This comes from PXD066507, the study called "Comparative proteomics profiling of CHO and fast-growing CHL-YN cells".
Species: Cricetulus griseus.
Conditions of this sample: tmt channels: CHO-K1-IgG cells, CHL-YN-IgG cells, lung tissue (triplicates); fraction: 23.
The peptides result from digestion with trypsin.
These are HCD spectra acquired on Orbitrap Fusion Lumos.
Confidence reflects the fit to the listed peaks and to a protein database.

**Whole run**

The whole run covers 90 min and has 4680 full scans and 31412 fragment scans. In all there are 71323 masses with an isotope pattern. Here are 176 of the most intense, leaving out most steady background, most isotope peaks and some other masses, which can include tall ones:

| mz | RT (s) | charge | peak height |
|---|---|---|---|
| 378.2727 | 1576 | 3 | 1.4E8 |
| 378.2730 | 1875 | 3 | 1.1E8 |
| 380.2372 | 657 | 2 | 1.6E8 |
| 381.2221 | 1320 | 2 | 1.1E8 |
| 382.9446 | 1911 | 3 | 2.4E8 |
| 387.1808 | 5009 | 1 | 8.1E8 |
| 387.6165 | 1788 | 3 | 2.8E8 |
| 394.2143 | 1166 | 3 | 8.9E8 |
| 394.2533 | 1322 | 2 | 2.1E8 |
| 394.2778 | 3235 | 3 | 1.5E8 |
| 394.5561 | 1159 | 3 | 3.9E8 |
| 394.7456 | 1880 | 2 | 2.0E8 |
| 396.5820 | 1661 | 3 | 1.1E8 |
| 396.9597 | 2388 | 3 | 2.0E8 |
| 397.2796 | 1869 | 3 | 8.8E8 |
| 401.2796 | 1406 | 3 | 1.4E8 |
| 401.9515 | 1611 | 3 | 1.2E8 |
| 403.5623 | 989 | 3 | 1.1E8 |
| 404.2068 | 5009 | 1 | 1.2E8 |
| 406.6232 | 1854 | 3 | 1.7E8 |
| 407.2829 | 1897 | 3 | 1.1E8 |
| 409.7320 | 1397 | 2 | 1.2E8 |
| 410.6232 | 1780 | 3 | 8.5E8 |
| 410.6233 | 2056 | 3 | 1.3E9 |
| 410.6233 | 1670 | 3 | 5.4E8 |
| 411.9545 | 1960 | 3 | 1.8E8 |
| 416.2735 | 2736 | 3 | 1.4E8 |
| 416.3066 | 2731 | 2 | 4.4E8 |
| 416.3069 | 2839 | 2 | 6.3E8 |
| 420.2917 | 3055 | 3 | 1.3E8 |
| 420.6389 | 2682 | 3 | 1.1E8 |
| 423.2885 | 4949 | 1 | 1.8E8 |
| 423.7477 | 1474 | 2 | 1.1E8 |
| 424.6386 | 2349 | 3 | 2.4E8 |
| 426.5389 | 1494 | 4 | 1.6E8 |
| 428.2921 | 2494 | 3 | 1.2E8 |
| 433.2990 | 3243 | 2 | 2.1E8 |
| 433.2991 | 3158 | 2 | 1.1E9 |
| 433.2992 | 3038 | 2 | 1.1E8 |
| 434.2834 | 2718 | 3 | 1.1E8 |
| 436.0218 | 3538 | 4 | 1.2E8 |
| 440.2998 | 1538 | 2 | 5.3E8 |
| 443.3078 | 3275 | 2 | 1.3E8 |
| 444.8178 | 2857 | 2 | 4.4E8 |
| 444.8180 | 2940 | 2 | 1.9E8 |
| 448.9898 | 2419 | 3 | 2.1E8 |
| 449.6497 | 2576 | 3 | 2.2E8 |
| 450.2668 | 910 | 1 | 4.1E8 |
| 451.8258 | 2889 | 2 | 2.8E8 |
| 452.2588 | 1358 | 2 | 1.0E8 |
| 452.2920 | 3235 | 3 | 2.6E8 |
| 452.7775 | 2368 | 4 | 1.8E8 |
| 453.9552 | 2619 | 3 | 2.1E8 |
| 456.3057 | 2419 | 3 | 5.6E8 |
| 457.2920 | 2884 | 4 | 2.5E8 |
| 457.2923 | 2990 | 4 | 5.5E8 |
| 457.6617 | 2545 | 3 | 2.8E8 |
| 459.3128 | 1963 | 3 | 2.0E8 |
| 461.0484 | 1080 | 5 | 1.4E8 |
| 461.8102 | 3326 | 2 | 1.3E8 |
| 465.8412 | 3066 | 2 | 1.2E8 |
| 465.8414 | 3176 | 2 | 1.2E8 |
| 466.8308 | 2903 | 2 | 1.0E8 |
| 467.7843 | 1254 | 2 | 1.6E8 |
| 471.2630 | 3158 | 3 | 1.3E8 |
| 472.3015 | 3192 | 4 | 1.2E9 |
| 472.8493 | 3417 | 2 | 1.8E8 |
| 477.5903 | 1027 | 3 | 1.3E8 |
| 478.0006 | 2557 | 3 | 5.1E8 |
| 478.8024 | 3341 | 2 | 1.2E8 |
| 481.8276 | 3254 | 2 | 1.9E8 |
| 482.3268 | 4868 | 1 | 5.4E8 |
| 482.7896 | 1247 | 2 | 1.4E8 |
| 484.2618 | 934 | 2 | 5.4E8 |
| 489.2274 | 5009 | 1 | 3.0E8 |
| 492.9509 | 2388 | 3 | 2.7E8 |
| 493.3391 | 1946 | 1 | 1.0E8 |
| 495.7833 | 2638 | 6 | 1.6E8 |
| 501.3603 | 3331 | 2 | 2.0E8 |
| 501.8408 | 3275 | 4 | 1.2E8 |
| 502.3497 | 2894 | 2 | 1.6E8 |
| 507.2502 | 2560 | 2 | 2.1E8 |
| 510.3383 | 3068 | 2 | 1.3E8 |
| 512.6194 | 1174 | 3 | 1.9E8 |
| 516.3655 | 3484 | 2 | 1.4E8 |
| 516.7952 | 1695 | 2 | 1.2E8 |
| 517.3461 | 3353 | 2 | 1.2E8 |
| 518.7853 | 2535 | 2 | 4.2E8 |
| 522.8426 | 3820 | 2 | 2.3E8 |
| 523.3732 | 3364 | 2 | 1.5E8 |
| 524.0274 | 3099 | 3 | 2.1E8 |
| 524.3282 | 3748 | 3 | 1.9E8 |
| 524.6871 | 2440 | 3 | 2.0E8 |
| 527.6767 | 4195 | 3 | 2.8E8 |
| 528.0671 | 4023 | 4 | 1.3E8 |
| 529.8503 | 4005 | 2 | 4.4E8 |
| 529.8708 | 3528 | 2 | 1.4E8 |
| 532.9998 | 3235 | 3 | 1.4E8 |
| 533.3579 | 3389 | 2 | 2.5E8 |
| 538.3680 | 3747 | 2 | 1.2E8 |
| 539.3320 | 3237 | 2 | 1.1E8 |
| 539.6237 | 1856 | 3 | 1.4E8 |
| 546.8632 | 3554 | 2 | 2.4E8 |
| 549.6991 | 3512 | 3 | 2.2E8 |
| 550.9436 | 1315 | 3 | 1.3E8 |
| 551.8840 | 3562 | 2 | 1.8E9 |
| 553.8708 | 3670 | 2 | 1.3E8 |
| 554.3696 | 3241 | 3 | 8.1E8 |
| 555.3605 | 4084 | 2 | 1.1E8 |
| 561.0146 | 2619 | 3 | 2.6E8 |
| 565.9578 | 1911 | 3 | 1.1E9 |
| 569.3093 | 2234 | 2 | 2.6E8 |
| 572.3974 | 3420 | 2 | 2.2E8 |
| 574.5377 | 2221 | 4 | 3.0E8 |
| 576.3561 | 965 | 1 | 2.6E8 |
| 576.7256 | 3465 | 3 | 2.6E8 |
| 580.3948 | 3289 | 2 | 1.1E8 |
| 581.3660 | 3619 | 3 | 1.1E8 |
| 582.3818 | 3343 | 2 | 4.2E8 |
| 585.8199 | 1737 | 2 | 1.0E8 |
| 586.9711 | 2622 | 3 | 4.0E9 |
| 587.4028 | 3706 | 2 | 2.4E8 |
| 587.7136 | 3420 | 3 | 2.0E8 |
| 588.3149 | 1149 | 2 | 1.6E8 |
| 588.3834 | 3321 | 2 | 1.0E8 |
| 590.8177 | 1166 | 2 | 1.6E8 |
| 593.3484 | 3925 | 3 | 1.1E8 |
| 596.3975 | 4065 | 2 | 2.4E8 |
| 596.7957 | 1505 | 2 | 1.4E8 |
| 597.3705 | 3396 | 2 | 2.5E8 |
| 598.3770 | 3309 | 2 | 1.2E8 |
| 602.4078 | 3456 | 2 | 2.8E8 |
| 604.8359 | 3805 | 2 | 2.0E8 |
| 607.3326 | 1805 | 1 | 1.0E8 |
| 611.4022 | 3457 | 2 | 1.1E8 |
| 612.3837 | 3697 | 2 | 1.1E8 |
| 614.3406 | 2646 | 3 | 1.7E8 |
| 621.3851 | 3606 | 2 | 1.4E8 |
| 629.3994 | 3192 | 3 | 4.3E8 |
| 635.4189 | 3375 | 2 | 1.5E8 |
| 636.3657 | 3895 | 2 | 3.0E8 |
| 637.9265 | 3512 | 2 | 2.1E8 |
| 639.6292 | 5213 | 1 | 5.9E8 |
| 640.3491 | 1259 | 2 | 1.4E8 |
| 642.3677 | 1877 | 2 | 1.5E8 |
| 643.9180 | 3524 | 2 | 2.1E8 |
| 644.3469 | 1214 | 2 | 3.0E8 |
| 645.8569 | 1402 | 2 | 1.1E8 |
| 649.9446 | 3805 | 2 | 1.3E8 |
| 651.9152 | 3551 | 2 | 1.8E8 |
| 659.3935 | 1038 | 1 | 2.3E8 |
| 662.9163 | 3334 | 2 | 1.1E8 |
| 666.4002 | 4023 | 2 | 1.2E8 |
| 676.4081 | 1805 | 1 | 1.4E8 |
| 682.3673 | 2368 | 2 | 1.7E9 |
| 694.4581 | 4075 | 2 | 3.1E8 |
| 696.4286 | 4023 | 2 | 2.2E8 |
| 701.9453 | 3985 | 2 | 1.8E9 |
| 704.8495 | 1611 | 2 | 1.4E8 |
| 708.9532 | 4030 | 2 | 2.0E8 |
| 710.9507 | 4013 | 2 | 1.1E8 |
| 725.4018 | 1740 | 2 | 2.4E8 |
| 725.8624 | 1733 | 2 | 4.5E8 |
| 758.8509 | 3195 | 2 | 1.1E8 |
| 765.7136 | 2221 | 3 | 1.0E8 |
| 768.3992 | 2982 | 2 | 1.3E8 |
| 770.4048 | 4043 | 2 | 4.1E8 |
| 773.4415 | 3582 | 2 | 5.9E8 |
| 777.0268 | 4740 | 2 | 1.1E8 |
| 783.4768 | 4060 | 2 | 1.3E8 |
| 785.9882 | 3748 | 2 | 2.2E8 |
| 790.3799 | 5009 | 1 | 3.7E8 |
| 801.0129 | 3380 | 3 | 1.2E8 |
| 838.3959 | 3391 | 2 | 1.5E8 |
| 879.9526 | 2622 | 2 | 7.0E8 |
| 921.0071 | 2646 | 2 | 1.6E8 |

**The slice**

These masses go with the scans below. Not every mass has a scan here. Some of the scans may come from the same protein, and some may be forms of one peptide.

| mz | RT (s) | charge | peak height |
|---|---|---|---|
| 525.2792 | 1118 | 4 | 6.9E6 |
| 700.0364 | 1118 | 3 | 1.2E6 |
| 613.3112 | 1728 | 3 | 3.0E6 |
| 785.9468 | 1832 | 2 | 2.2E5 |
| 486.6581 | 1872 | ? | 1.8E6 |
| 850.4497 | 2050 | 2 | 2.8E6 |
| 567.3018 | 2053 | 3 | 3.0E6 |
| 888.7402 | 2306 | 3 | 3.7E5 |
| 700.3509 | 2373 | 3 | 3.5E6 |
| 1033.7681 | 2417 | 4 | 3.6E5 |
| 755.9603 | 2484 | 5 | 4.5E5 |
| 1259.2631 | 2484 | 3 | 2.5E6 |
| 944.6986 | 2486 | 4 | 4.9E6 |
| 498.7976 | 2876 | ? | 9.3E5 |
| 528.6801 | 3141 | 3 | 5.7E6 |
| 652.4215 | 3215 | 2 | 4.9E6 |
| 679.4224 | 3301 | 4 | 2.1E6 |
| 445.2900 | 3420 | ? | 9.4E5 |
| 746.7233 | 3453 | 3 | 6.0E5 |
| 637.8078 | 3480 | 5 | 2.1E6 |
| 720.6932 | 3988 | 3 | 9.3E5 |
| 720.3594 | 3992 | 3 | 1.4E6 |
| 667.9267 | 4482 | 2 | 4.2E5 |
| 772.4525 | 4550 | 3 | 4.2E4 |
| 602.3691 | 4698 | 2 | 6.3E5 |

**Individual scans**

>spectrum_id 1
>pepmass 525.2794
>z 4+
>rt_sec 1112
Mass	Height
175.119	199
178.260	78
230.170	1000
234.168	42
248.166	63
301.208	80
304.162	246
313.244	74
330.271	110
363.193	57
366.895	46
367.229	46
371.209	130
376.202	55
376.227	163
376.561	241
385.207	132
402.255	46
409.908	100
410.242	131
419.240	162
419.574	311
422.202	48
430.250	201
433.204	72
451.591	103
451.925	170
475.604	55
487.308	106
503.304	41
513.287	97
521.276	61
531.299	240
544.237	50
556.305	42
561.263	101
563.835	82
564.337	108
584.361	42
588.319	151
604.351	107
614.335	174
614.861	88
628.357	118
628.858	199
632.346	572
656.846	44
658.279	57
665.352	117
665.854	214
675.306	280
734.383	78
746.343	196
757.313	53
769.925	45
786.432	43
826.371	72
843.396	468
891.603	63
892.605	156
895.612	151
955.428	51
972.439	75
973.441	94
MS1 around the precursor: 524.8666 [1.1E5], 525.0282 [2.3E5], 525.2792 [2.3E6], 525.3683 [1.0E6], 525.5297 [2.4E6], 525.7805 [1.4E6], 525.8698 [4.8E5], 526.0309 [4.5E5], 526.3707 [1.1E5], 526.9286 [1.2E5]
Peak labels:
175.119 → y1
230.170 → intact tag
301.208 → b1
304.162 → y2
376.202 → b5-H2O++
376.227 → b6+++
385.207 → b5++
402.255 → a2
419.240 → b7+++
422.202 → y7++
430.250 → b2
433.204 → y3
451.591 → b8+++
451.925 → b8+++ 13C
487.308 → internal-K[TMT6plex]E
503.304 → a3
513.287 → b10+++
531.299 → b3
544.237 → y4-NH3
561.263 → y4
563.835 → b6++
564.337 → b6++ 13C
584.361 → internal-K[TMT6plex]EP
604.351 → a4
614.335 → b4-H2O
628.357 → b7++
632.346 → b4
658.279 → y5-NH3
665.352 → y9++
675.306 → y5
746.343 → y6
826.371 → y7-NH3
843.396 → y7
972.439 → y8
First choice: [TMT6plex]-AETTHK[TMT6plex]EPANQEER (0.99)
Source protein: AT hook containing transcription factor 1 (Ahctf1, A0A8C2MCJ9)

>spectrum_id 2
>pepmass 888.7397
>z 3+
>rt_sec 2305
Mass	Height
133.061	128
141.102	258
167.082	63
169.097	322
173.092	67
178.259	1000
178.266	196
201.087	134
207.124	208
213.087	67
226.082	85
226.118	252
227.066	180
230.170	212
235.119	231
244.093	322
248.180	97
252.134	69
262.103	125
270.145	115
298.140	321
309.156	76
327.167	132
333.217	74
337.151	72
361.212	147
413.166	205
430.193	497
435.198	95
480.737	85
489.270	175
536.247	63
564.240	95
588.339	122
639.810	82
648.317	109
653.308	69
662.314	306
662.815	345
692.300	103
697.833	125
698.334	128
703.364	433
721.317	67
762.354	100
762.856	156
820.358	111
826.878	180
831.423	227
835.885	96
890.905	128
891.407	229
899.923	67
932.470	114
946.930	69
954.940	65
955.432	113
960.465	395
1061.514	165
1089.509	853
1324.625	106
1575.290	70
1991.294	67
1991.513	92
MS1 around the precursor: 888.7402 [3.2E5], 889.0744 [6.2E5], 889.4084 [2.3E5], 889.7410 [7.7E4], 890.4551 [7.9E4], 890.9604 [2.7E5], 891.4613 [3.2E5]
Peak labels:
133.061 → y1
141.102 → internal-PA-CO
169.097 → internal-PA
173.092 → internal-AE-CO
201.087 → internal-AE
207.124 → internal-PH-CO
226.118 → internal-QP
230.170 → intact tag
235.119 → internal-PH
244.093 → y2-H2O
252.134 → internal-TPA-H2O
262.103 → y2
270.145 → internal-TPA
298.140 → internal-PAE
309.156 → internal-PQT-H2O
327.167 → internal-PQT
333.217 → a1
361.212 → b1
413.166 → y4-NH3
430.193 → y4
435.198 → internal-EPHA
489.270 → b2
564.240 → internal-PHAEE
588.339 → b3
653.308 → b9-H2O++
662.314 → b9++
662.815 → b9++ 13C
692.300 → internal-PHAEEQ
697.833 → b10++
698.334 → b10++ 13C
703.364 → b4
762.354 → b11++
762.856 → b11++ 13C
826.878 → b12++
831.423 → b5
890.905 → b13++
891.407 → b13++ 13C
932.470 → a6
954.940 → b14++
960.465 → b6
1061.514 → a7
1089.509 → b7
First choice: [TMT6plex]-MQVDQEEPHAEEQQPQTPAEN (0.99)
Source protein: Heat shock 70 kDa protein 4 (Hspa4, A0A9J7JVZ4)

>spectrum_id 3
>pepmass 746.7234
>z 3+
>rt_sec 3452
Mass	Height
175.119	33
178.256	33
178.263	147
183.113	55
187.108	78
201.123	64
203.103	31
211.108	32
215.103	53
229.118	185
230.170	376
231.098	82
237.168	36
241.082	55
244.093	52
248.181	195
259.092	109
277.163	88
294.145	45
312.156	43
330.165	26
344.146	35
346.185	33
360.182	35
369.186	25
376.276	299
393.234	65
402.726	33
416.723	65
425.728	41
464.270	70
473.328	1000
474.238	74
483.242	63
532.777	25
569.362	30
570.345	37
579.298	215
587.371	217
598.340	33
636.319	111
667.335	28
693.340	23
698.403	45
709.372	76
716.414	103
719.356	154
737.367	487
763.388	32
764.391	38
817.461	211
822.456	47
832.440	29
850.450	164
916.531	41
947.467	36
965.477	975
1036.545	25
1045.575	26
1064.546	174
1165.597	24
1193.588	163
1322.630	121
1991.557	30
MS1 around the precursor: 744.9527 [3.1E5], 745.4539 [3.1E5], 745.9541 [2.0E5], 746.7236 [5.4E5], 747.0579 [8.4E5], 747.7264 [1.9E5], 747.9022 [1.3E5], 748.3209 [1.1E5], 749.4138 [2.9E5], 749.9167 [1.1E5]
Peak labels:
183.113 → internal-VT-H2O
187.108 → internal-DV-CO
201.123 → internal-VT
203.103 → internal-TE-CO
215.103 → internal-DV
229.118 → internal-ID
230.170 → intact tag
231.098 → internal-TE
237.168 → y2++
241.082 → internal-EE-H2O
244.093 → internal-EN
259.092 → internal-EE
312.156 → internal-TID-H2O
330.165 → internal-TID
344.146 → internal-DVE
376.276 → y1
393.234 → b1
464.270 → b2
473.328 → y2
569.362 → y3-H2O
570.345 → y3-NH3
579.298 → b3
587.371 → y3
636.319 → b4
698.403 → y4-H2O
709.372 → a5
716.414 → y4
719.356 → b5-H2O
737.367 → b5
817.461 → y5
822.456 → a6
832.440 → b6-H2O
850.450 → b6
916.531 → y6
947.467 → b7-H2O
965.477 → b7
1036.545 → a8
1045.575 → y7
1064.546 → b8
1165.597 → a9
1193.588 → b9
1322.630 → b10
First choice: [TMT6plex]-YADGTIDVEEVTENPK[TMT6plex] (0.99)
Source protein: Tyrosine-protein kinase receptor (Igf1r, A0A8C2N2R2)

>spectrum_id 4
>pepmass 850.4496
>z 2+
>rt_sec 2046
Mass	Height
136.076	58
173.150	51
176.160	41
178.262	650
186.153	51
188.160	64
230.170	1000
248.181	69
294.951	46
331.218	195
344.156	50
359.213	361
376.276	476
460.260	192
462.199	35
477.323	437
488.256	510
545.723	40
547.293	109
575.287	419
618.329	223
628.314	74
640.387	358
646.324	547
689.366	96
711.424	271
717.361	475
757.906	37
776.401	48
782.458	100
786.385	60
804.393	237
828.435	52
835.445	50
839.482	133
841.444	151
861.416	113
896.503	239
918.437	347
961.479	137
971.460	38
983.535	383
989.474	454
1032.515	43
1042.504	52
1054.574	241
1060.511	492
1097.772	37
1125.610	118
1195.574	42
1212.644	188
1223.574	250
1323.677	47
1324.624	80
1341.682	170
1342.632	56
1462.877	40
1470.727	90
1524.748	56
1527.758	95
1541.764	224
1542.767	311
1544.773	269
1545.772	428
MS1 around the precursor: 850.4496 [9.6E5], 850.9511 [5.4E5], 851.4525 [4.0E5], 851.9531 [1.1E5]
Peak labels:
136.076 → imm Y
230.170 → intact tag
331.218 → a1
359.213 → b1
376.276 → y1
460.260 → a2
477.323 → y2
488.256 → b2
547.293 → a3
575.287 → b3
618.329 → a4
628.314 → b4-H2O
640.387 → y3
646.324 → b4
689.366 → a5
711.424 → y4
717.361 → b5
776.401 → a6
782.458 → y5
786.385 → b6-H2O
804.393 → b6
839.482 → y6
841.444 → p-H2O++
861.416 → b7
896.503 → y7
918.437 → b8
961.479 → a9
971.460 → b9-H2O
983.535 → y8
989.474 → b9
1032.515 → a10
1042.504 → b10-H2O
1054.574 → y9
1060.511 → b10
1125.610 → y10
1195.574 → a11
1212.644 → y11
1223.574 → b11
1323.677 → y12-H2O
1324.624 → b12
1341.682 → y12
First choice: [TMT6plex]-EESAASGGAAYTK[TMT6plex] (0.99)
Source protein: Thyroid hormone receptor-associated protein 3 (Thrap3, A0A8C2LF43)

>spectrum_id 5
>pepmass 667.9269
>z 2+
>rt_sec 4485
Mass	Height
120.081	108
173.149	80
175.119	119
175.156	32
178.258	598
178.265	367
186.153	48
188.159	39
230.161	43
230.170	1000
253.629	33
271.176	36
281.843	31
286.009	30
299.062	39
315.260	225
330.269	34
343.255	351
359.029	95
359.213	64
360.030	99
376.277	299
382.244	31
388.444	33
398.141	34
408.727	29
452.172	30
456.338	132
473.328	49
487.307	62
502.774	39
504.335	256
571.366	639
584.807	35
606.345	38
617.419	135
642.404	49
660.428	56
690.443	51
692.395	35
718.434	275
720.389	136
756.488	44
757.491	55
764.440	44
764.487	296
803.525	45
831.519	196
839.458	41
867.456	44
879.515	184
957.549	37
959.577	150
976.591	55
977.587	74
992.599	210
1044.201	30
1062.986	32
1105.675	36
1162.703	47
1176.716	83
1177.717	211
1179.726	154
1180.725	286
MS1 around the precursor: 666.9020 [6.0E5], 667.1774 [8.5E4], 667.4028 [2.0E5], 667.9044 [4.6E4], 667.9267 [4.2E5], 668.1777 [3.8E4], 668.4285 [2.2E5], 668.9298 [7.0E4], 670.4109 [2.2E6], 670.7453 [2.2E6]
Peak labels:
120.081 → imm F
230.170 → intact tag
315.260 → a1
343.255 → b1
376.277 → y1
456.338 → b2
487.307 → y2-NH3
504.335 → y2
571.366 → b3
617.419 → y3
690.443 → a4
718.434 → b4
764.487 → y4
803.525 → a5
831.519 → b5
879.515 → y5
959.577 → b6
992.599 → y6
First choice: [TMT6plex]-LIDFLQK[TMT6plex] (0.80) or [TMT6plex]-LLDFLQK[TMT6plex] (0.15)
Source protein: Origin recognition complex subunit 3 (Orc3, A0A9J7JGX3)

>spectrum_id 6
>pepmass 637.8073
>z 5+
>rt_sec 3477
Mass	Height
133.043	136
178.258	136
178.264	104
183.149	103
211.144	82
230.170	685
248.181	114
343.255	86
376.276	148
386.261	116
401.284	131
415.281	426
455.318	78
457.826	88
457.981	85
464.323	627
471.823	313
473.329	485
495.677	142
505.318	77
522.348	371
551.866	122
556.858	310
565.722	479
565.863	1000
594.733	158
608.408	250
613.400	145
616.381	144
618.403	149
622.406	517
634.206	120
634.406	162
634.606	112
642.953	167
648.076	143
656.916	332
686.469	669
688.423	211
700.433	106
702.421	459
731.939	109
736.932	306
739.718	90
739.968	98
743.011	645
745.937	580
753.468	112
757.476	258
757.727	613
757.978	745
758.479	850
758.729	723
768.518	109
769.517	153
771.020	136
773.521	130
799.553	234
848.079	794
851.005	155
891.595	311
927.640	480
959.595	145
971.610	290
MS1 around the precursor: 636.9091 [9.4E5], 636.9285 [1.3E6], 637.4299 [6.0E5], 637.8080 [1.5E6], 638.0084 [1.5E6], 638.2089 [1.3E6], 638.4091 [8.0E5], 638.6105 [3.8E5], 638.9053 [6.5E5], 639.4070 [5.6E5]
Peak labels:
133.043 → imm C(cam)
183.149 → internal-PI-CO
211.144 → internal-PI
230.170 → intact tag
343.255 → b1
376.276 → y1
415.281 → b3++
455.318 → y2-H2O
457.981 → y6+++
464.323 → y4++
471.823 → b4++
473.329 → y2
495.677 → y7+++
522.348 → b5++
556.858 → b6-H2O++
565.722 → y9+++
565.863 → b6++
594.733 → y10+++
613.400 → b7-H2O++
622.406 → b7++
634.206 → p-H2O^5
634.406 → p-NH3^5
634.606 → p-NH3^5 13C
642.953 → y5++
648.076 → y11+++
686.469 → y6++
702.421 → b8++
736.932 → b9-H2O++
743.011 → y7++
745.937 → b9++
753.468 → b14+++
768.518 → internal-PIISK[TMT6plex]
799.553 → y8++
848.079 → y9++
851.005 → b11++
891.595 → y10++
927.640 → y4
971.610 → y11++
First choice: [TMT6plex]-IK[TMT6plex]ELTSIC[Carbamidomethyl]SPIISK[TMT6plex]PK[TMT6plex]PK[TMT6plex] (0.99)
Source protein: Heat shock 70 kDa protein 4 (Hspa4, A0A9J7JVZ4)

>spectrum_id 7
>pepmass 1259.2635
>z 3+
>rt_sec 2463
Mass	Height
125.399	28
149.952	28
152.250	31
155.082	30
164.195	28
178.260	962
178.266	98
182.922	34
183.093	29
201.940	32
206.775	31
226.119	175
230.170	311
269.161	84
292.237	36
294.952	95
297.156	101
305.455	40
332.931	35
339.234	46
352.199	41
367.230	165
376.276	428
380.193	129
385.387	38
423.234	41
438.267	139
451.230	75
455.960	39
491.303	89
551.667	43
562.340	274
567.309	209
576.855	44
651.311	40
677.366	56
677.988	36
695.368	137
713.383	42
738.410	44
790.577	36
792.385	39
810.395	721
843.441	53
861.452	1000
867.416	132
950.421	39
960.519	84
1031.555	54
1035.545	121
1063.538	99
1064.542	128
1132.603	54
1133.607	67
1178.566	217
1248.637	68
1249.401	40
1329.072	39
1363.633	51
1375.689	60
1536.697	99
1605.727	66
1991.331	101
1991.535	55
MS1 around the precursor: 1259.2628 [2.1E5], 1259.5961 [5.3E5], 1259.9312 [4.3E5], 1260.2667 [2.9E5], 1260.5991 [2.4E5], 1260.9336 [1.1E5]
Peak labels:
155.082 → internal-GP
226.119 → internal-PQ
230.170 → intact tag
297.156 → internal-PQA
339.234 → a1
367.230 → b1
376.276 → y1
380.193 → internal-PGPQ
438.267 → b2
451.230 → internal-PGPQA
491.303 → y2
562.340 → y3
567.309 → b3
677.366 → y4
695.368 → b4
792.385 → b5-H2O
810.395 → b5
843.441 → y6-H2O
861.452 → y6
867.416 → b6
960.519 → y7
1031.555 → y8
1035.545 → a8
1063.538 → b8
1064.542 → b8 13C
1132.603 → y9
1133.607 → y9 13C
1178.566 → b9
1363.633 → b11
1375.689 → y12
First choice: [TMT6plex]-HAEQN[Deamidated]GPVDGQGDSPGPQAAEQGADTAVPSDADK[TMT6plex] (0.99)
Source protein: Heat shock 70 kDa protein 4 (Hspa4, A0A9J7JVZ4)

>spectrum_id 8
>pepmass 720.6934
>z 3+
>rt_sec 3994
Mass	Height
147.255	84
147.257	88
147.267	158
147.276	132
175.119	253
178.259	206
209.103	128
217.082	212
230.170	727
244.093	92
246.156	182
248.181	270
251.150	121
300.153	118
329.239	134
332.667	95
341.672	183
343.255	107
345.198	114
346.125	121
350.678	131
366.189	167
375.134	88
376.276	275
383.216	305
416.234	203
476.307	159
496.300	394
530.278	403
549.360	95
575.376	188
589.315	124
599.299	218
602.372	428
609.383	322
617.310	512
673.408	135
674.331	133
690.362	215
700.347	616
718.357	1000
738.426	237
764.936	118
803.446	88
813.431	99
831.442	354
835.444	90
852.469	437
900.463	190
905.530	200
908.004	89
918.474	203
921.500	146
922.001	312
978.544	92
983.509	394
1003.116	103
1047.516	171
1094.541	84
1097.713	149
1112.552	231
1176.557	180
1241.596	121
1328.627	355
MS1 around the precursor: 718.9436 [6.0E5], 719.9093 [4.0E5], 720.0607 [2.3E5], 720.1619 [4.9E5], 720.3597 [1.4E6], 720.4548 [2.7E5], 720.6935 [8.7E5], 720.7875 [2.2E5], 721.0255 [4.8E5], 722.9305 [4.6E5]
Peak labels:
175.119 → y1
209.103 → internal-HA
217.082 → internal-SE
230.170 → intact tag
244.093 → internal-NE
246.156 → y2
251.150 → internal-IH
345.198 → b1
346.125 → internal-SEE
366.189 → y3-NH3
375.134 → internal-EMN
383.216 → y3
416.234 → b2
496.300 → y4
530.278 → b3
589.315 → a4
599.299 → b4-H2O
609.383 → y5
617.310 → b4
690.362 → a5
700.347 → b5-H2O
718.357 → b5
738.426 → y6
803.446 → a6
813.431 → b6-H2O
831.442 → b6
835.444 → y7-NH3
852.469 → y7
900.463 → b7-H2O
918.474 → b7
983.509 → y8
1047.516 → b8
1094.541 → y9-H2O
1112.552 → y9
1176.557 → b9
1241.596 → y10
1328.627 → y11
First choice: [TMT6plex]-DANSTISEEMNEIIHAR via the M+1 peak (0.99)
Source protein: Origin recognition complex subunit 3 (Orc3, A0A9J7JGX3)

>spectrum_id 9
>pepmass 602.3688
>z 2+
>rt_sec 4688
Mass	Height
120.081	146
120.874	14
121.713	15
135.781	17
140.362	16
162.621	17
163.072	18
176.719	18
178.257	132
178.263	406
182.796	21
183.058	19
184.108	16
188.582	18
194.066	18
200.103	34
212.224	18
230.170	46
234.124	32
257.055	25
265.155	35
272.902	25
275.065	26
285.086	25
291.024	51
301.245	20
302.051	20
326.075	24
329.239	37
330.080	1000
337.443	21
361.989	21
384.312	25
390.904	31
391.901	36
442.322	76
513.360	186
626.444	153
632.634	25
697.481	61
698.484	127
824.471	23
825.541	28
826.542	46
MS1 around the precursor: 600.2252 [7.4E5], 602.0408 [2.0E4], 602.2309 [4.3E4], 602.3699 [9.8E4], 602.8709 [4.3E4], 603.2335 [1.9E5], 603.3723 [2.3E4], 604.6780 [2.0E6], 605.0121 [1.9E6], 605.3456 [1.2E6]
Peak labels:
120.081 → imm F
230.170 → intact tag
265.155 → y2
301.245 → a1
329.239 → b1
442.322 → b2
513.360 → b3
626.444 → b4
697.481 → b5
825.541 → b6
First choice: [TMT6plex]-VLAIAQNFV (0.99)
Source protein: Large ribosomal subunit protein uL14m (Mrpl14, G3HC89)

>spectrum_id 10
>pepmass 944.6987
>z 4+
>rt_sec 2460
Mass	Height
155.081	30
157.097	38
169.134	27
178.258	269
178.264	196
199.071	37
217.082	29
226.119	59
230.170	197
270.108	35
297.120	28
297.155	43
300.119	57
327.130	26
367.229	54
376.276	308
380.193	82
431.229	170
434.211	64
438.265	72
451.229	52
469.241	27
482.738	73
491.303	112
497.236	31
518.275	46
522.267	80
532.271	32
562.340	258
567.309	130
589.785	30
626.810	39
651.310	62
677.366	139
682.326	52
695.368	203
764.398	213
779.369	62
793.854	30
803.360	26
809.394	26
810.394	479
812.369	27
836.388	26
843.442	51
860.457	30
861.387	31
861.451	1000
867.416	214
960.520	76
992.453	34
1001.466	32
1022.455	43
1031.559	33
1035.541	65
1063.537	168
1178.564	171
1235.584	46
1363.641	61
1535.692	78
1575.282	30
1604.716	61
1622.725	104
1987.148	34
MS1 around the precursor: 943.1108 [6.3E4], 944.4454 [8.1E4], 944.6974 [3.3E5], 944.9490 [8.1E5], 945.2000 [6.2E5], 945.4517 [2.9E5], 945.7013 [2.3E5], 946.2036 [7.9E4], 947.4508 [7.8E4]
The same neutral mass as scan 7, in a different charge state and at about the same time. Shared peaks include scan 7's b11, y1, y2, y3, y4, y6, y7 and y8.
Peak labels:
155.081 → internal-GP
199.071 → internal-DT-H2O
217.082 → internal-DT
226.119 → internal-PQ
230.170 → intact tag
270.108 → internal-N[Deamidated]GP
297.155 → internal-PQA
300.119 → internal-DSP
367.229 → b1
376.276 → y1
380.193 → internal-PGPQ
431.229 → y6++
434.211 → b6++
438.265 → b2
451.229 → internal-PGPQA
482.738 → b7++
491.303 → y2
497.236 → internal-PVDGQ
522.267 → internal-PGPQAA
532.271 → b8++
562.340 → y3
567.309 → b3
589.785 → b9++
677.366 → y4
682.326 → b11++
695.368 → b4
764.398 → y5
803.360 → b14-NH3++
810.394 → b5
843.442 → y6-H2O
861.451 → y6
867.416 → b6
960.520 → y7
992.453 → b18-H2O++
1001.466 → b18++
1031.559 → y8
1035.541 → a8
1063.537 → b8
1178.564 → b9
1235.584 → b10
1363.641 → b11
1535.692 → b13
1604.716 → b14-H2O
1622.725 → b14
First choice: [TMT6plex]-HAEQN[Deamidated]GPVDGQGDSPGPQAAEQGADTAVPSDADK[TMT6plex] (0.99)
Source protein: Heat shock 70 kDa protein 4 (Hspa4, A0A9J7JVZ4)

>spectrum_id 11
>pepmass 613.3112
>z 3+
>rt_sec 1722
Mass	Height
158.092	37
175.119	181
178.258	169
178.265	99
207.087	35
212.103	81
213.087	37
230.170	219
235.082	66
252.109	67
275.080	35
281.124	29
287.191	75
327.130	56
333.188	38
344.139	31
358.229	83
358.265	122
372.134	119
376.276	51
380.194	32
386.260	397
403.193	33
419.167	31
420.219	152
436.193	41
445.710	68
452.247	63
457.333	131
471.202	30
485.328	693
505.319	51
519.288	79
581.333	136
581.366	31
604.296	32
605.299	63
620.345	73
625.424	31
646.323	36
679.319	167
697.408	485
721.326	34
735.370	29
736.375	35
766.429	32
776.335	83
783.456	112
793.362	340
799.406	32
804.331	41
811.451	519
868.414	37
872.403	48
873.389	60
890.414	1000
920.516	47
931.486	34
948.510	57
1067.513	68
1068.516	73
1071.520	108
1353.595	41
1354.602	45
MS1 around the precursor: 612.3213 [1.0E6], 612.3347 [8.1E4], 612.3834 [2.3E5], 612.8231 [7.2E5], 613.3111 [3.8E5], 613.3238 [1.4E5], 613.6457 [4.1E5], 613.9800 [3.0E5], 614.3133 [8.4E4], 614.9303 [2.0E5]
Peak labels:
158.092 → y1-NH3
175.119 → y1
212.103 → internal-PN
213.087 → internal-PD
230.170 → intact tag
252.109 → internal-NH
275.080 → internal-NC[Carbamidomethyl]
287.191 → b1
327.130 → internal-PDN
333.188 → y3
358.265 → a2
372.134 → internal-PNC[Carbamidomethyl]
386.260 → b2
403.193 → y4-NH3
420.219 → y4
445.710 → y8++
457.333 → a3
471.202 → internal-PNC[Carbamidomethyl]V
485.328 → b3
519.288 → y5
679.319 → y6
697.408 → b5
776.335 → y7-NH3
783.456 → a6
793.362 → y7
811.451 → b6
872.403 → y8-H2O
873.389 → y8-NH3
890.414 → y8
920.516 → a7
931.486 → b7-NH3
948.510 → b7
1353.595 → y12
1354.602 → y12 13C
First choice: [TMT6plex]-GVVPDNHPNC[Carbamidomethyl]VSSAR (0.99)
Source protein: 2-hydroxyacyl-CoA lyase 1 (Hacl1, A0A9J7F2L4)

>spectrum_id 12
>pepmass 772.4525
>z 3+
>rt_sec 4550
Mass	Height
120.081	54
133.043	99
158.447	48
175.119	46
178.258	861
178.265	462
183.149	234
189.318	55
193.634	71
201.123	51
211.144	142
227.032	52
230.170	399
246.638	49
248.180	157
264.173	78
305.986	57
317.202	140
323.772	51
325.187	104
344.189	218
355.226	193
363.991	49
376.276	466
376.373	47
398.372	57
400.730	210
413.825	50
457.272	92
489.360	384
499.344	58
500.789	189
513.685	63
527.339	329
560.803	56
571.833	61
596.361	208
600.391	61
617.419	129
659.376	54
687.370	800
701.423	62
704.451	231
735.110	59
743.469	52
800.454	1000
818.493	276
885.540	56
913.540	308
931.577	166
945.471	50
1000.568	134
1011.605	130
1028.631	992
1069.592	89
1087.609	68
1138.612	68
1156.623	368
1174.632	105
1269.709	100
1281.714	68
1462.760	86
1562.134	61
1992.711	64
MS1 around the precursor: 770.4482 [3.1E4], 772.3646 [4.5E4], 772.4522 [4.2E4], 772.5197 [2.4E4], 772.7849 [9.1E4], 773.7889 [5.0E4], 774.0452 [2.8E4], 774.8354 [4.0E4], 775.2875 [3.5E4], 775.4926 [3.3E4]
Peak labels:
133.043 → imm C(cam)
183.149 → internal-PL-CO
201.123 → internal-LS
211.144 → internal-PL
230.170 → intact tag
317.202 → b1
325.187 → internal-PLN
376.276 → y1
489.360 → y2
499.344 → a3
527.339 → b3
600.391 → y3-NH3
617.419 → y3
659.376 → a4
687.370 → b4
704.451 → y4
800.454 → b5
818.493 → y5
885.540 → a6
913.540 → b6
931.577 → y6
1000.568 → b7
1011.605 → y7-NH3
1028.631 → y7
1069.592 → b8-H2O
1087.609 → b8
1156.623 → b9-H2O
1174.632 → b9
1269.709 → b10-H2O
First choice: [TMT6plex]-SPLC[Carbamidomethyl]LLSSSLPLNSQLK[TMT6plex] (0.99)
Source protein: AT hook containing transcription factor 1 (Ahctf1, A0A8C2MCJ9)

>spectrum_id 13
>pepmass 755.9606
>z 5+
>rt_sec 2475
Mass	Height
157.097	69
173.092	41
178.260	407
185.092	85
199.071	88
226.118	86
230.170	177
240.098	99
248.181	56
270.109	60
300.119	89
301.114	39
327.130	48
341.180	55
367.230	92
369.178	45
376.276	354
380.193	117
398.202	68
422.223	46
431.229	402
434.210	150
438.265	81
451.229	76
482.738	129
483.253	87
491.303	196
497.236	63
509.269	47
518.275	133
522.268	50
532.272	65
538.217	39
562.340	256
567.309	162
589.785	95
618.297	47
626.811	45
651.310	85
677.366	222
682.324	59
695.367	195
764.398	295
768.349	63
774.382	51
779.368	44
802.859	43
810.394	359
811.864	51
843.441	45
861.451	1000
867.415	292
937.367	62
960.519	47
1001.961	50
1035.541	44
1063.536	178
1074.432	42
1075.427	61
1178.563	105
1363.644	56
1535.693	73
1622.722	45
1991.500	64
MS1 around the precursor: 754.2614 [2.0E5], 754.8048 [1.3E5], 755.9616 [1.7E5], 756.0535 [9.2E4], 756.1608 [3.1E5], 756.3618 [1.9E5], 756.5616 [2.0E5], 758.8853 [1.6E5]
The same neutral mass as scan 10, in a different charge state and at about the same time. The peaks in common include scan 10's y1, y2, y3, y4, y5, y6, y6++ and y7.
Peak labels:
157.097 → internal-SP-CO
173.092 → internal-TA
185.092 → internal-SP
226.118 → internal-PQ
230.170 → intact tag
270.109 → internal-N[Deamidated]GP
300.119 → internal-DSP
301.114 → internal-QN[Deamidated]G
367.230 → b1
369.178 → internal-N[Deamidated]GPV
376.276 → y1
380.193 → internal-PGPQ
422.223 → y6-H2O++
431.229 → y6++
434.210 → b6++
438.265 → b2
451.229 → internal-PGPQA
482.738 → b7++
491.303 → y2
497.236 → internal-PVDGQ
522.268 → internal-PGPQAA
532.272 → b8++
562.340 → y3
567.309 → b3
589.785 → b9++
618.297 → b10++
677.366 → y4
682.324 → b11++
695.367 → b4
764.398 → y5
768.349 → b13++
802.859 → b14-H2O++
810.394 → b5
811.864 → b14++
843.441 → y6-H2O
861.451 → y6
867.415 → b6
960.519 → y7
1035.541 → a8
1063.536 → b8
1178.563 → b9
1363.644 → b11
1535.693 → b13
1622.722 → b14
First choice: [TMT6plex]-HAEQN[Deamidated]GPVDGQGDSPGPQAAEQGADTAVPSDADK[TMT6plex] (0.99)
Source protein: Heat shock 70 kDa protein 4 (Hspa4, A0A9J7JVZ4)

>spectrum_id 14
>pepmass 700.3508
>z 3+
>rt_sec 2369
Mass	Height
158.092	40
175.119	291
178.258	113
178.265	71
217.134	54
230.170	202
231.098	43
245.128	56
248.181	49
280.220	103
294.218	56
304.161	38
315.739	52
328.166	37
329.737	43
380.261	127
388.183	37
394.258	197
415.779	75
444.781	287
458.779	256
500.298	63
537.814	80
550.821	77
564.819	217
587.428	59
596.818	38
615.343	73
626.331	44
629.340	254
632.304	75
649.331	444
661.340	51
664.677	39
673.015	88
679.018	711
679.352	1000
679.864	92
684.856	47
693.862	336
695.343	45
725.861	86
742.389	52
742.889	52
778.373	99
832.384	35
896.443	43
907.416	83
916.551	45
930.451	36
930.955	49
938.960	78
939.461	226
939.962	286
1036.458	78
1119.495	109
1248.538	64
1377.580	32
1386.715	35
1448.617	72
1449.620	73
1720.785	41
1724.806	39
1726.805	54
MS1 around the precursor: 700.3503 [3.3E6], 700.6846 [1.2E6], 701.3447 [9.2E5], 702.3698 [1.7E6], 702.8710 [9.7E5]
Peak labels:
158.092 → y1-NH3
175.119 → y1
230.170 → intact tag
294.218 → b1++
304.161 → y2
329.737 → b2++
388.183 → y3-NH3
394.258 → b3++
458.779 → b4++
587.428 → b1
596.818 → b6++
632.304 → y5-NH3
649.331 → y5
661.340 → b7++
679.018 → p-CH4SO+++
679.352 → p-CH4SO+++ 13C
725.861 → b8++
778.373 → y6
907.416 → y7
916.551 → b4
1036.458 → y8
1119.495 → y9-CH4SO
1248.538 → y10-CH4SO
1377.580 → y11-CH4SO
1386.715 → b8-CH4SO
1448.617 → y12-CH4SO
1449.620 → y12-CH4SO 13C
First choice: [TMT6plex]-K[TMT6plex]AEEM[Oxidation]EEEPFTER (0.99)
Source protein: Thyroid hormone receptor-associated protein 3 (Thrap3, A0A8C2LF43)

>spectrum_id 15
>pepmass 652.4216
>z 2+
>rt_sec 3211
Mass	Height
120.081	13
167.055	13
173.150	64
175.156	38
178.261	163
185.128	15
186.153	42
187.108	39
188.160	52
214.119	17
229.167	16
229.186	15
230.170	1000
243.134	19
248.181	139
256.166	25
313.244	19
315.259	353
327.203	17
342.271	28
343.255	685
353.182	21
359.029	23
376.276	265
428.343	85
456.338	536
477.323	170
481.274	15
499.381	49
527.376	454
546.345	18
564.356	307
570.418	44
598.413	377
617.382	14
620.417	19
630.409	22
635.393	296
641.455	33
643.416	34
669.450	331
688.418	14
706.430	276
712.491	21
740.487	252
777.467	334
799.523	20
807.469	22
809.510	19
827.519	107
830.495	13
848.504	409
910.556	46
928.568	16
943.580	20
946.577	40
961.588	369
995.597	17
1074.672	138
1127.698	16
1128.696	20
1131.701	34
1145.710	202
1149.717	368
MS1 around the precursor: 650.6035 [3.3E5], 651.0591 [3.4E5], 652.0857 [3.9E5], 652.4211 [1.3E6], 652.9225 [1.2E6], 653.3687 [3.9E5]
Peak labels:
185.128 → internal-LA
214.119 → internal-AAA
230.170 → intact tag
256.166 → internal-LAA
315.259 → a1
327.203 → internal-LAAA
343.255 → b1
376.276 → y1
428.343 → a2
456.338 → b2
477.323 → y2
499.381 → a3
527.376 → b3
546.345 → y3-H2O
564.356 → y3
570.418 → a4
598.413 → b4
617.382 → y4-H2O
635.393 → y4
641.455 → a5
643.416 → p-H2O++
669.450 → b5
688.418 → y5-H2O
706.430 → y5
712.491 → a6
740.487 → b6
777.467 → y6
799.523 → a7
809.510 → b7-H2O
827.519 → b7
830.495 → y7-H2O
848.504 → y7
910.556 → b8-H2O
928.568 → b8
943.580 → y8-H2O
961.588 → y8
First choice: [TMT6plex]-LLAAAASTK[TMT6plex] (0.99)
Source protein: AT hook containing transcription factor 1 (Ahctf1, A0A8C2MCJ9)

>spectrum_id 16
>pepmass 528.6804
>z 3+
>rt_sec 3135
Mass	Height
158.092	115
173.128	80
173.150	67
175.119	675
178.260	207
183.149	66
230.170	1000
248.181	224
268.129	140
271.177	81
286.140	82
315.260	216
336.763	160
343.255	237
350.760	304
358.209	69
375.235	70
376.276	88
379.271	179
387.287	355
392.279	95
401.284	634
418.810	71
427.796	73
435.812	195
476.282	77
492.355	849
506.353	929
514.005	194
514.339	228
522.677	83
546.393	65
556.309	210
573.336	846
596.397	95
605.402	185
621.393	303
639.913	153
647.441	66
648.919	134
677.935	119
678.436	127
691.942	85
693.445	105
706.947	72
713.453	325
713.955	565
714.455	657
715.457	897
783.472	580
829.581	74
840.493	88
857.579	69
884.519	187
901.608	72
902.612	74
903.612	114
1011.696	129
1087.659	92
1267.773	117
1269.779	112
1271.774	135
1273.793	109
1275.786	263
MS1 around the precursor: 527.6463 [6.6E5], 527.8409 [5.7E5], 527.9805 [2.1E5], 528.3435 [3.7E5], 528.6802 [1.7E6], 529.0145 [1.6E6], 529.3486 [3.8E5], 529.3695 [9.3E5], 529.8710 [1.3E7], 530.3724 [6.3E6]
Peak labels:
158.092 → y1-NH3
175.119 → y1
230.170 → intact tag
268.129 → internal-PTS-H2O
271.177 → y2-NH3
286.140 → internal-PTS
315.260 → a1
343.255 → b1
350.760 → b2++
358.209 → y3-NH3
375.235 → y3
392.279 → b3-H2O++
401.284 → b3++
476.282 → y4
506.353 → b5++
522.677 → p-H2O+++
556.309 → y5-NH3
573.336 → y5
596.397 → b7-H2O++
605.402 → b7++
621.393 → y9++
639.913 → b8-H2O++
648.919 → b8++
783.472 → y7
884.519 → y8
1011.696 → b5
First choice: [TMT6plex]-IK[TMT6plex]TPIPTSLR (0.99)
Source protein: Large ribosomal subunit protein uL14m (Mrpl14, G3HC89)

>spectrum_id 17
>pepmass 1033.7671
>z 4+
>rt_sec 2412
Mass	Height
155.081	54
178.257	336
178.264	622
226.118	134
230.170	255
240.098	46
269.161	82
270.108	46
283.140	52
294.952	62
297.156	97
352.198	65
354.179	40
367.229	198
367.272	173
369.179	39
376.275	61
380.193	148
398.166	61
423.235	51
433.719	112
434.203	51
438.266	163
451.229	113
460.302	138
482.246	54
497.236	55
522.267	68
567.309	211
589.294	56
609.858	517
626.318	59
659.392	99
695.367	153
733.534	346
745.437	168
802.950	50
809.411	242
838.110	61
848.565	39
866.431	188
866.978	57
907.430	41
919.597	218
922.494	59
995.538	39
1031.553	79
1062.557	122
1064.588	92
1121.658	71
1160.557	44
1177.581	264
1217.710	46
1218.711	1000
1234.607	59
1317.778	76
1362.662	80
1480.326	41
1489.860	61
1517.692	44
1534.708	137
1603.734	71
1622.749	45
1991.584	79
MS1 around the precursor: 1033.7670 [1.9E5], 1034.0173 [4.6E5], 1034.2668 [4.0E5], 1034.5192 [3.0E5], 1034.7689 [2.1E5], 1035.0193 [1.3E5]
Against scan 7, this peptide measures about 356.27 Da heavier. Shared peaks include scan 7's b1, b2, b3, b4 and y1.
Peak labels:
155.081 → internal-GP
226.118 → internal-PQ
230.170 → intact tag
283.140 → internal-GPQ
297.156 → internal-PQA
354.179 → internal-GPQA
367.229 → b1
367.272 → y2++
369.179 → internal-GPVD
376.275 → y1
380.193 → internal-PGPQ
433.719 → b6++
438.266 → b2
451.229 → internal-PGPQA
460.302 → y4++
482.246 → b7++
497.236 → internal-PVDGQ
522.267 → internal-PGPQAA
567.309 → b3
589.294 → b9++
609.858 → y7++
659.392 → y8++
695.367 → b4
733.534 → y2
745.437 → y10++
802.950 → y11++
809.411 → b5
848.565 → y3
866.431 → b6
866.978 → y13++
919.597 → y4
922.494 → y14-NH3++
995.538 → y15++
1062.557 → b8
1121.658 → y6
1160.557 → b9-NH3
1177.581 → b9
1218.711 → y7
1234.607 → b10
1317.778 → y8
1362.662 → b11
1489.860 → y10
1517.692 → b13-NH3
1534.708 → b13
1603.734 → b14-H2O
First choice: [TMT6plex]-HAEQNGPVDGQGDSPGPQAAEQGADTAVPSDADK[TMT6plex]K[TMT6plex] (0.99)
Source protein: Heat shock 70 kDa protein 4 (Hspa4, A0A9J7JVZ4)

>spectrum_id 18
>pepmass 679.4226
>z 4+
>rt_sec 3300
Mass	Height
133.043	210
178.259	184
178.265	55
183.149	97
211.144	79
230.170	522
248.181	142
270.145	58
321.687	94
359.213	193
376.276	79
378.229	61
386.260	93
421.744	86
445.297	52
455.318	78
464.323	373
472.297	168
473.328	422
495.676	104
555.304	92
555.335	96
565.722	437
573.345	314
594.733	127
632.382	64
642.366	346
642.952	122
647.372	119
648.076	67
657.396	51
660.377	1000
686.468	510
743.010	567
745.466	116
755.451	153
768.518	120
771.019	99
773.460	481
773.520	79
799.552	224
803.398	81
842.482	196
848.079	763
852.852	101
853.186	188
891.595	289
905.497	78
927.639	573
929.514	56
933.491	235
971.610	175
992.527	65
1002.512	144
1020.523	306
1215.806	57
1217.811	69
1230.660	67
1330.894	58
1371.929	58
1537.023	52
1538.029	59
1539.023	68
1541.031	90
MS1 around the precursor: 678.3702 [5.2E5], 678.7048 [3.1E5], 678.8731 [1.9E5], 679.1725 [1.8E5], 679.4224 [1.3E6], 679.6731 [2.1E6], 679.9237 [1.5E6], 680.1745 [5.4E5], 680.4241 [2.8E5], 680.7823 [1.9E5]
Against scan 6, this peptide measures about 470.34 Da lighter. Recurring here: scan 6's y7+++, y8++, y9++, y9+++, y10++, y10+++, y11++ and y11+++.
Peak labels:
133.043 → imm C(cam)
183.149 → internal-PI-CO
211.144 → internal-PI
230.170 → intact tag
359.213 → b1
376.276 → y1
445.297 → internal-SK[TMT6plex]
455.318 → y2-H2O
464.323 → y4++
472.297 → b2
473.328 → y2
495.676 → y7+++
555.335 → b3-H2O
565.722 → y9+++
573.345 → b3
594.733 → y10+++
632.382 → a4
642.366 → b4-H2O
642.952 → y5++
648.076 → y11+++
660.377 → b4
686.468 → y6++
743.010 → y7++
745.466 → a5
755.451 → b5-H2O
768.518 → internal-PIISK[TMT6plex]
773.460 → b5
799.552 → y8++
848.079 → y9++
891.595 → y10++
905.497 → a6
927.639 → y4
933.491 → b6
971.610 → y11++
992.527 → a7
1002.512 → b7-H2O
1020.523 → b7
1230.660 → b9
1371.929 → y6
First choice: [TMT6plex]-ELTSIC[Carbamidomethyl]SPIISK[TMT6plex]PK[TMT6plex]PK[TMT6plex] (0.99)
Source protein: Heat shock 70 kDa protein 4 (Hspa4, A0A9J7JVZ4)

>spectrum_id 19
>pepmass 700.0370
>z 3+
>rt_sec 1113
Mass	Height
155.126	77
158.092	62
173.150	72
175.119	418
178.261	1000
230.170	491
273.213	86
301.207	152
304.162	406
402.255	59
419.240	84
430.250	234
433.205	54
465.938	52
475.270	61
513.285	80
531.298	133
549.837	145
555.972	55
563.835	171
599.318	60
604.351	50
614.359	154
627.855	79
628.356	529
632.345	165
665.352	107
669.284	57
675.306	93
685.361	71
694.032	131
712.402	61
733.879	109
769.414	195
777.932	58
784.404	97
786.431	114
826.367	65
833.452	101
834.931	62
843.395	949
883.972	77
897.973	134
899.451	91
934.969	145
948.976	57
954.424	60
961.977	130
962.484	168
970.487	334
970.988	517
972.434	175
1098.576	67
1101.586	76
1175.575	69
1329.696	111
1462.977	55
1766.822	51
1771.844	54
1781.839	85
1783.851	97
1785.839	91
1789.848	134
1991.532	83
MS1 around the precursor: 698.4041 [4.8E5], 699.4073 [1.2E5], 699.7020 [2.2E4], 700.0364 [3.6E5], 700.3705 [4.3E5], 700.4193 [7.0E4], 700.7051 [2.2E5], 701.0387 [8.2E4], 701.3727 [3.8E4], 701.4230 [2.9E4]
Same neutral mass as scan 1, at another charge and at about the same time. The peaks in common include that scan's b7++, y1, y2, y3, y5, y7, y8 and y9++.
Peak labels:
158.092 → y1-NH3
175.119 → y1
230.170 → intact tag
273.213 → a1
301.207 → b1
304.162 → y2
402.255 → a2
430.250 → b2
433.205 → y3
513.285 → b3-H2O
531.298 → b3
563.835 → b6++
604.351 → a4
628.356 → b7++
632.345 → b4
665.352 → y9++
669.284 → internal-PANQEE
675.306 → y5
694.032 → p-H2O+++
712.402 → b9++
733.879 → y10++
784.404 → y11++
826.367 → y7-NH3
833.452 → b11++
834.931 → y12++
843.395 → y7
897.973 → b12++
899.451 → y13++
954.424 → y8-H2O
972.434 → y8
1329.696 → y9
First choice: [TMT6plex]-AETTHK[TMT6plex]EPANQEER (0.99)
Source protein: AT hook containing transcription factor 1 (Ahctf1, A0A8C2MCJ9)

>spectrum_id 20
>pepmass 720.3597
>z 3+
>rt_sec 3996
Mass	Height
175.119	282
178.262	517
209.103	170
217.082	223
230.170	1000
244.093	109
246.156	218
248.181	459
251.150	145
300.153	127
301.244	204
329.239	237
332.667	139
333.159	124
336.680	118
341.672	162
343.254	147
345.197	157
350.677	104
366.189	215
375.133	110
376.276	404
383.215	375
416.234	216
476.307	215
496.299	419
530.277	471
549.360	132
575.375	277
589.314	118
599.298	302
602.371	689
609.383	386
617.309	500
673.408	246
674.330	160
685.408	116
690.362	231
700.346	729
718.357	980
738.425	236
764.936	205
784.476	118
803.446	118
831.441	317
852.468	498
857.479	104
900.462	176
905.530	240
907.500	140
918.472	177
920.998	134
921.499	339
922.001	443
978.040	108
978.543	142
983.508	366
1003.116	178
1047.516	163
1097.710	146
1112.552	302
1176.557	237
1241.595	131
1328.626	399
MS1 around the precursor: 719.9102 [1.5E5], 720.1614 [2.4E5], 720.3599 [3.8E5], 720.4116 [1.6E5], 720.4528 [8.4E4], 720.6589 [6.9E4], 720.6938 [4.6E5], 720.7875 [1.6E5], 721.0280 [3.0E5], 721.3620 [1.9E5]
Peak labels:
175.119 → y1
209.103 → internal-HA
217.082 → internal-SE
230.170 → intact tag
244.093 → internal-NE
246.156 → y2
251.150 → internal-IH
345.197 → b1
366.189 → y3-NH3
375.133 → internal-EMN
383.215 → y3
416.234 → b2
496.299 → y4
530.277 → b3
589.314 → a4
599.298 → b4-H2O
609.383 → y5
617.309 → b4
690.362 → a5
700.346 → b5-H2O
718.357 → b5
738.425 → y6
803.446 → a6
831.441 → b6
852.468 → y7
900.462 → b7-H2O
918.472 → b7
983.508 → y8
1047.516 → b8
1112.552 → y9
1176.557 → b9
1241.595 → y10
1328.626 → y11
First choice: [TMT6plex]-DANSTISEEMNEIIHAR (0.99)
Source protein: Origin recognition complex subunit 3 (Orc3, A0A9J7JGX3)

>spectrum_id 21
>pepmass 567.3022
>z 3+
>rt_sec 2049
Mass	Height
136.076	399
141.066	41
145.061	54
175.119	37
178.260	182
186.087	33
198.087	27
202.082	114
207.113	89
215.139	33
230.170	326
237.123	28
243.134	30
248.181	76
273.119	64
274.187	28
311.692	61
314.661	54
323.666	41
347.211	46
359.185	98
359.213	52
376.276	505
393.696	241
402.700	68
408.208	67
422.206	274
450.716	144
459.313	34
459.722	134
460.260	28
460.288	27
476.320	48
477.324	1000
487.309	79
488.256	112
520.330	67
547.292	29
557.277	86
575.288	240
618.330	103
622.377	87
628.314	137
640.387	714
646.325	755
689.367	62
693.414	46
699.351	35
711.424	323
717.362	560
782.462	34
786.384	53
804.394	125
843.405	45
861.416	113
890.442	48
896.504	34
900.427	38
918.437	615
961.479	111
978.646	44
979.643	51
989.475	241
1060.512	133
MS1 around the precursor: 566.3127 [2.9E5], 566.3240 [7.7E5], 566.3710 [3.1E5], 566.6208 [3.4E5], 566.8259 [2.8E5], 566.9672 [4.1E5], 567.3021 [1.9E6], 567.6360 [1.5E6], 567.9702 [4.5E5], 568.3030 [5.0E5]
Same neutral mass as scan 4, at another charge and at about the same time. Recurring here: that scan's b9, b10, y1, y2, y3, y4, y5 and y7.
Peak labels:
136.076 → imm Y
145.061 → internal-SG
186.087 → internal-GGA
202.082 → internal-SGG
230.170 → intact tag
273.119 → internal-ASGG
311.692 → y3-H2O++
347.211 → y4-H2O++
359.213 → b1
376.276 → y1
459.313 → y2-H2O
460.260 → a2
477.324 → y2
488.256 → b2
547.292 → a3
557.277 → b3-H2O
575.288 → b3
618.330 → a4
622.377 → y3-H2O
628.314 → b4-H2O
640.387 → y3
646.325 → b4
689.367 → a5
693.414 → y4-H2O
699.351 → b5-H2O
711.424 → y4
717.362 → b5
782.462 → y5
786.384 → b6-H2O
804.394 → b6
843.405 → b7-H2O
861.416 → b7
890.442 → a8
896.504 → y7
900.427 → b8-H2O
918.437 → b8
961.479 → a9
989.475 → b9
1060.512 → b10
First choice: [TMT6plex]-EESAASGGAAYTK[TMT6plex] (0.99)
Source protein: Thyroid hormone receptor-associated protein 3 (Thrap3, A0A8C2LF43)

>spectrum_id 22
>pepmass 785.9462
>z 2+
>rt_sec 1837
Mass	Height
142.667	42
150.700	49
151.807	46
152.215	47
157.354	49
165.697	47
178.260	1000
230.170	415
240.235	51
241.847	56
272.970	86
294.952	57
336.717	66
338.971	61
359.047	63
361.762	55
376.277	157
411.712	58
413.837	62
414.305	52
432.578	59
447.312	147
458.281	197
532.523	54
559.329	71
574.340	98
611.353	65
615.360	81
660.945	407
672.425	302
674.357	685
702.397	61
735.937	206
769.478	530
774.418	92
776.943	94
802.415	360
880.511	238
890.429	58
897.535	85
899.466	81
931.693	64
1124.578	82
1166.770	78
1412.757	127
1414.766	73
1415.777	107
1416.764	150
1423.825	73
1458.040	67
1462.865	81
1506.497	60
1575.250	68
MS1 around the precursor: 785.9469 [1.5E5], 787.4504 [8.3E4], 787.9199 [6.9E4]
Peak labels:
230.170 → intact tag
336.717 → y4++
376.277 → y1
447.312 → y2
458.281 → b1
559.329 → b2
672.425 → y4
674.357 → b3
769.478 → y5
774.418 → a4
776.943 → p-H2O++
802.415 → b4
880.511 → y6-NH3
897.535 → y6
899.466 → b5
1124.578 → b7
First choice: [TMT6plex]-K[Succinyl]TDQPPQAK[TMT6plex] (0.90)
Source protein: Heat shock 70 kDa protein 4 (Hspa4, A0A9J7JVZ4)

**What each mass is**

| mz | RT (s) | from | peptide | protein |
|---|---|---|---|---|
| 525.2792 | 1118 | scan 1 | [TMT6plex]-AETTHK[TMT6plex]EPANQEER | Ahctf1 |
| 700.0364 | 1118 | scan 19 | [TMT6plex]-AETTHK[TMT6plex]EPANQEER | Ahctf1 |
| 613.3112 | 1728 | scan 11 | [TMT6plex]-GVVPDNHPNC[Carbamidomethyl]VSSAR | Hacl1 |
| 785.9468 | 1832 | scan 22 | [TMT6plex]-K[Succinyl]TDQPPQAK[TMT6plex] | Hspa4 |
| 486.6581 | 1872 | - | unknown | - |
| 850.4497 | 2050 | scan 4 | [TMT6plex]-EESAASGGAAYTK[TMT6plex] | Thrap3 |
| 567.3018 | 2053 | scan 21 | [TMT6plex]-EESAASGGAAYTK[TMT6plex] | Thrap3 |
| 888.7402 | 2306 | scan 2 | [TMT6plex]-MQVDQEEPHAEEQQPQTPAEN | Hspa4 |
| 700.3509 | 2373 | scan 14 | [TMT6plex]-K[TMT6plex]AEEM[Oxidation]EEEPFTER | Thrap3 |
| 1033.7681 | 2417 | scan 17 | [TMT6plex]-HAEQNGPVDGQGDSPGPQAAEQGADTAVPSDADK[TMT6plex]K[TMT6plex] | Hspa4 |
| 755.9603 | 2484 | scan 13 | [TMT6plex]-HAEQN[Deamidated]GPVDGQGDSPGPQAAEQGADTAVPSDADK[TMT6plex] | Hspa4 |
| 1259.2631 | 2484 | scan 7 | [TMT6plex]-HAEQN[Deamidated]GPVDGQGDSPGPQAAEQGADTAVPSDADK[TMT6plex] | Hspa4 |
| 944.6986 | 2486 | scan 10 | [TMT6plex]-HAEQN[Deamidated]GPVDGQGDSPGPQAAEQGADTAVPSDADK[TMT6plex] | Hspa4 |
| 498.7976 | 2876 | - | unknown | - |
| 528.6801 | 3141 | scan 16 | [TMT6plex]-IK[TMT6plex]TPIPTSLR | Mrpl14 |
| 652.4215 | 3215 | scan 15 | [TMT6plex]-LLAAAASTK[TMT6plex] | Ahctf1 |
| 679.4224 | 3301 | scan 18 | [TMT6plex]-ELTSIC[Carbamidomethyl]SPIISK[TMT6plex]PK[TMT6plex]PK[TMT6plex] | Hspa4 |
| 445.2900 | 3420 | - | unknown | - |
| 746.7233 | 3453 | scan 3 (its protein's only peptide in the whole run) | [TMT6plex]-YADGTIDVEEVTENPK[TMT6plex] | Igf1r (rests on one peptide) |
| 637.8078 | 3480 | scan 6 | [TMT6plex]-IK[TMT6plex]ELTSIC[Carbamidomethyl]SPIISK[TMT6plex]PK[TMT6plex]PK[TMT6plex] | Hspa4 |
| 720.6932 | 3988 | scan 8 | [TMT6plex]-DANSTISEEMNEIIHAR via the M+1 peak | Orc3 |
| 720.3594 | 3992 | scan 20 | [TMT6plex]-DANSTISEEMNEIIHAR | Orc3 |
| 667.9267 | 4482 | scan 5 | [TMT6plex]-LIDFLQK[TMT6plex] (I or L uncertain) | Orc3 |
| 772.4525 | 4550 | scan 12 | [TMT6plex]-SPLC[Carbamidomethyl]LLSSSLPLNSQLK[TMT6plex] | Ahctf1 |
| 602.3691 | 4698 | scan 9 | [TMT6plex]-VLAIAQNFV | Mrpl14 |

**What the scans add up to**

- Scans 1, 12, 15 and 19: 3 peptides of AT hook containing transcription factor 1 (Ahctf1, A0A8C2MCJ9). These scans cover residues 1142-1158 and 2045-2067 of its 2241 residues.
- Scans 2, 6, 7, 10, 13, 17, 18 and 22: 6 peptides of Heat shock 70 kDa protein 4 (Hspa4, A0A9J7JVZ4). These scans cover residues 522-542, 560-568, 772-789 and 799-833 of its 840 residues.
- Scans 4, 14 and 21: 2 peptides of Thyroid hormone receptor-associated protein 3 (Thrap3, A0A8C2LF43). These scans cover residues 334-346 and 482-494 of its 952 residues.
- Scans 5, 8 and 20: 2 peptides of Origin recognition complex subunit 3 (Orc3, A0A9J7JGX3). These scans cover residues 73-79 and 663-679 of its 711 residues.
- Scans 9 and 16: 2 peptides of Large ribosomal subunit protein uL14m (Mrpl14, G3HC89). These scans cover residues 119-128 and 137-145 of its 145 residues.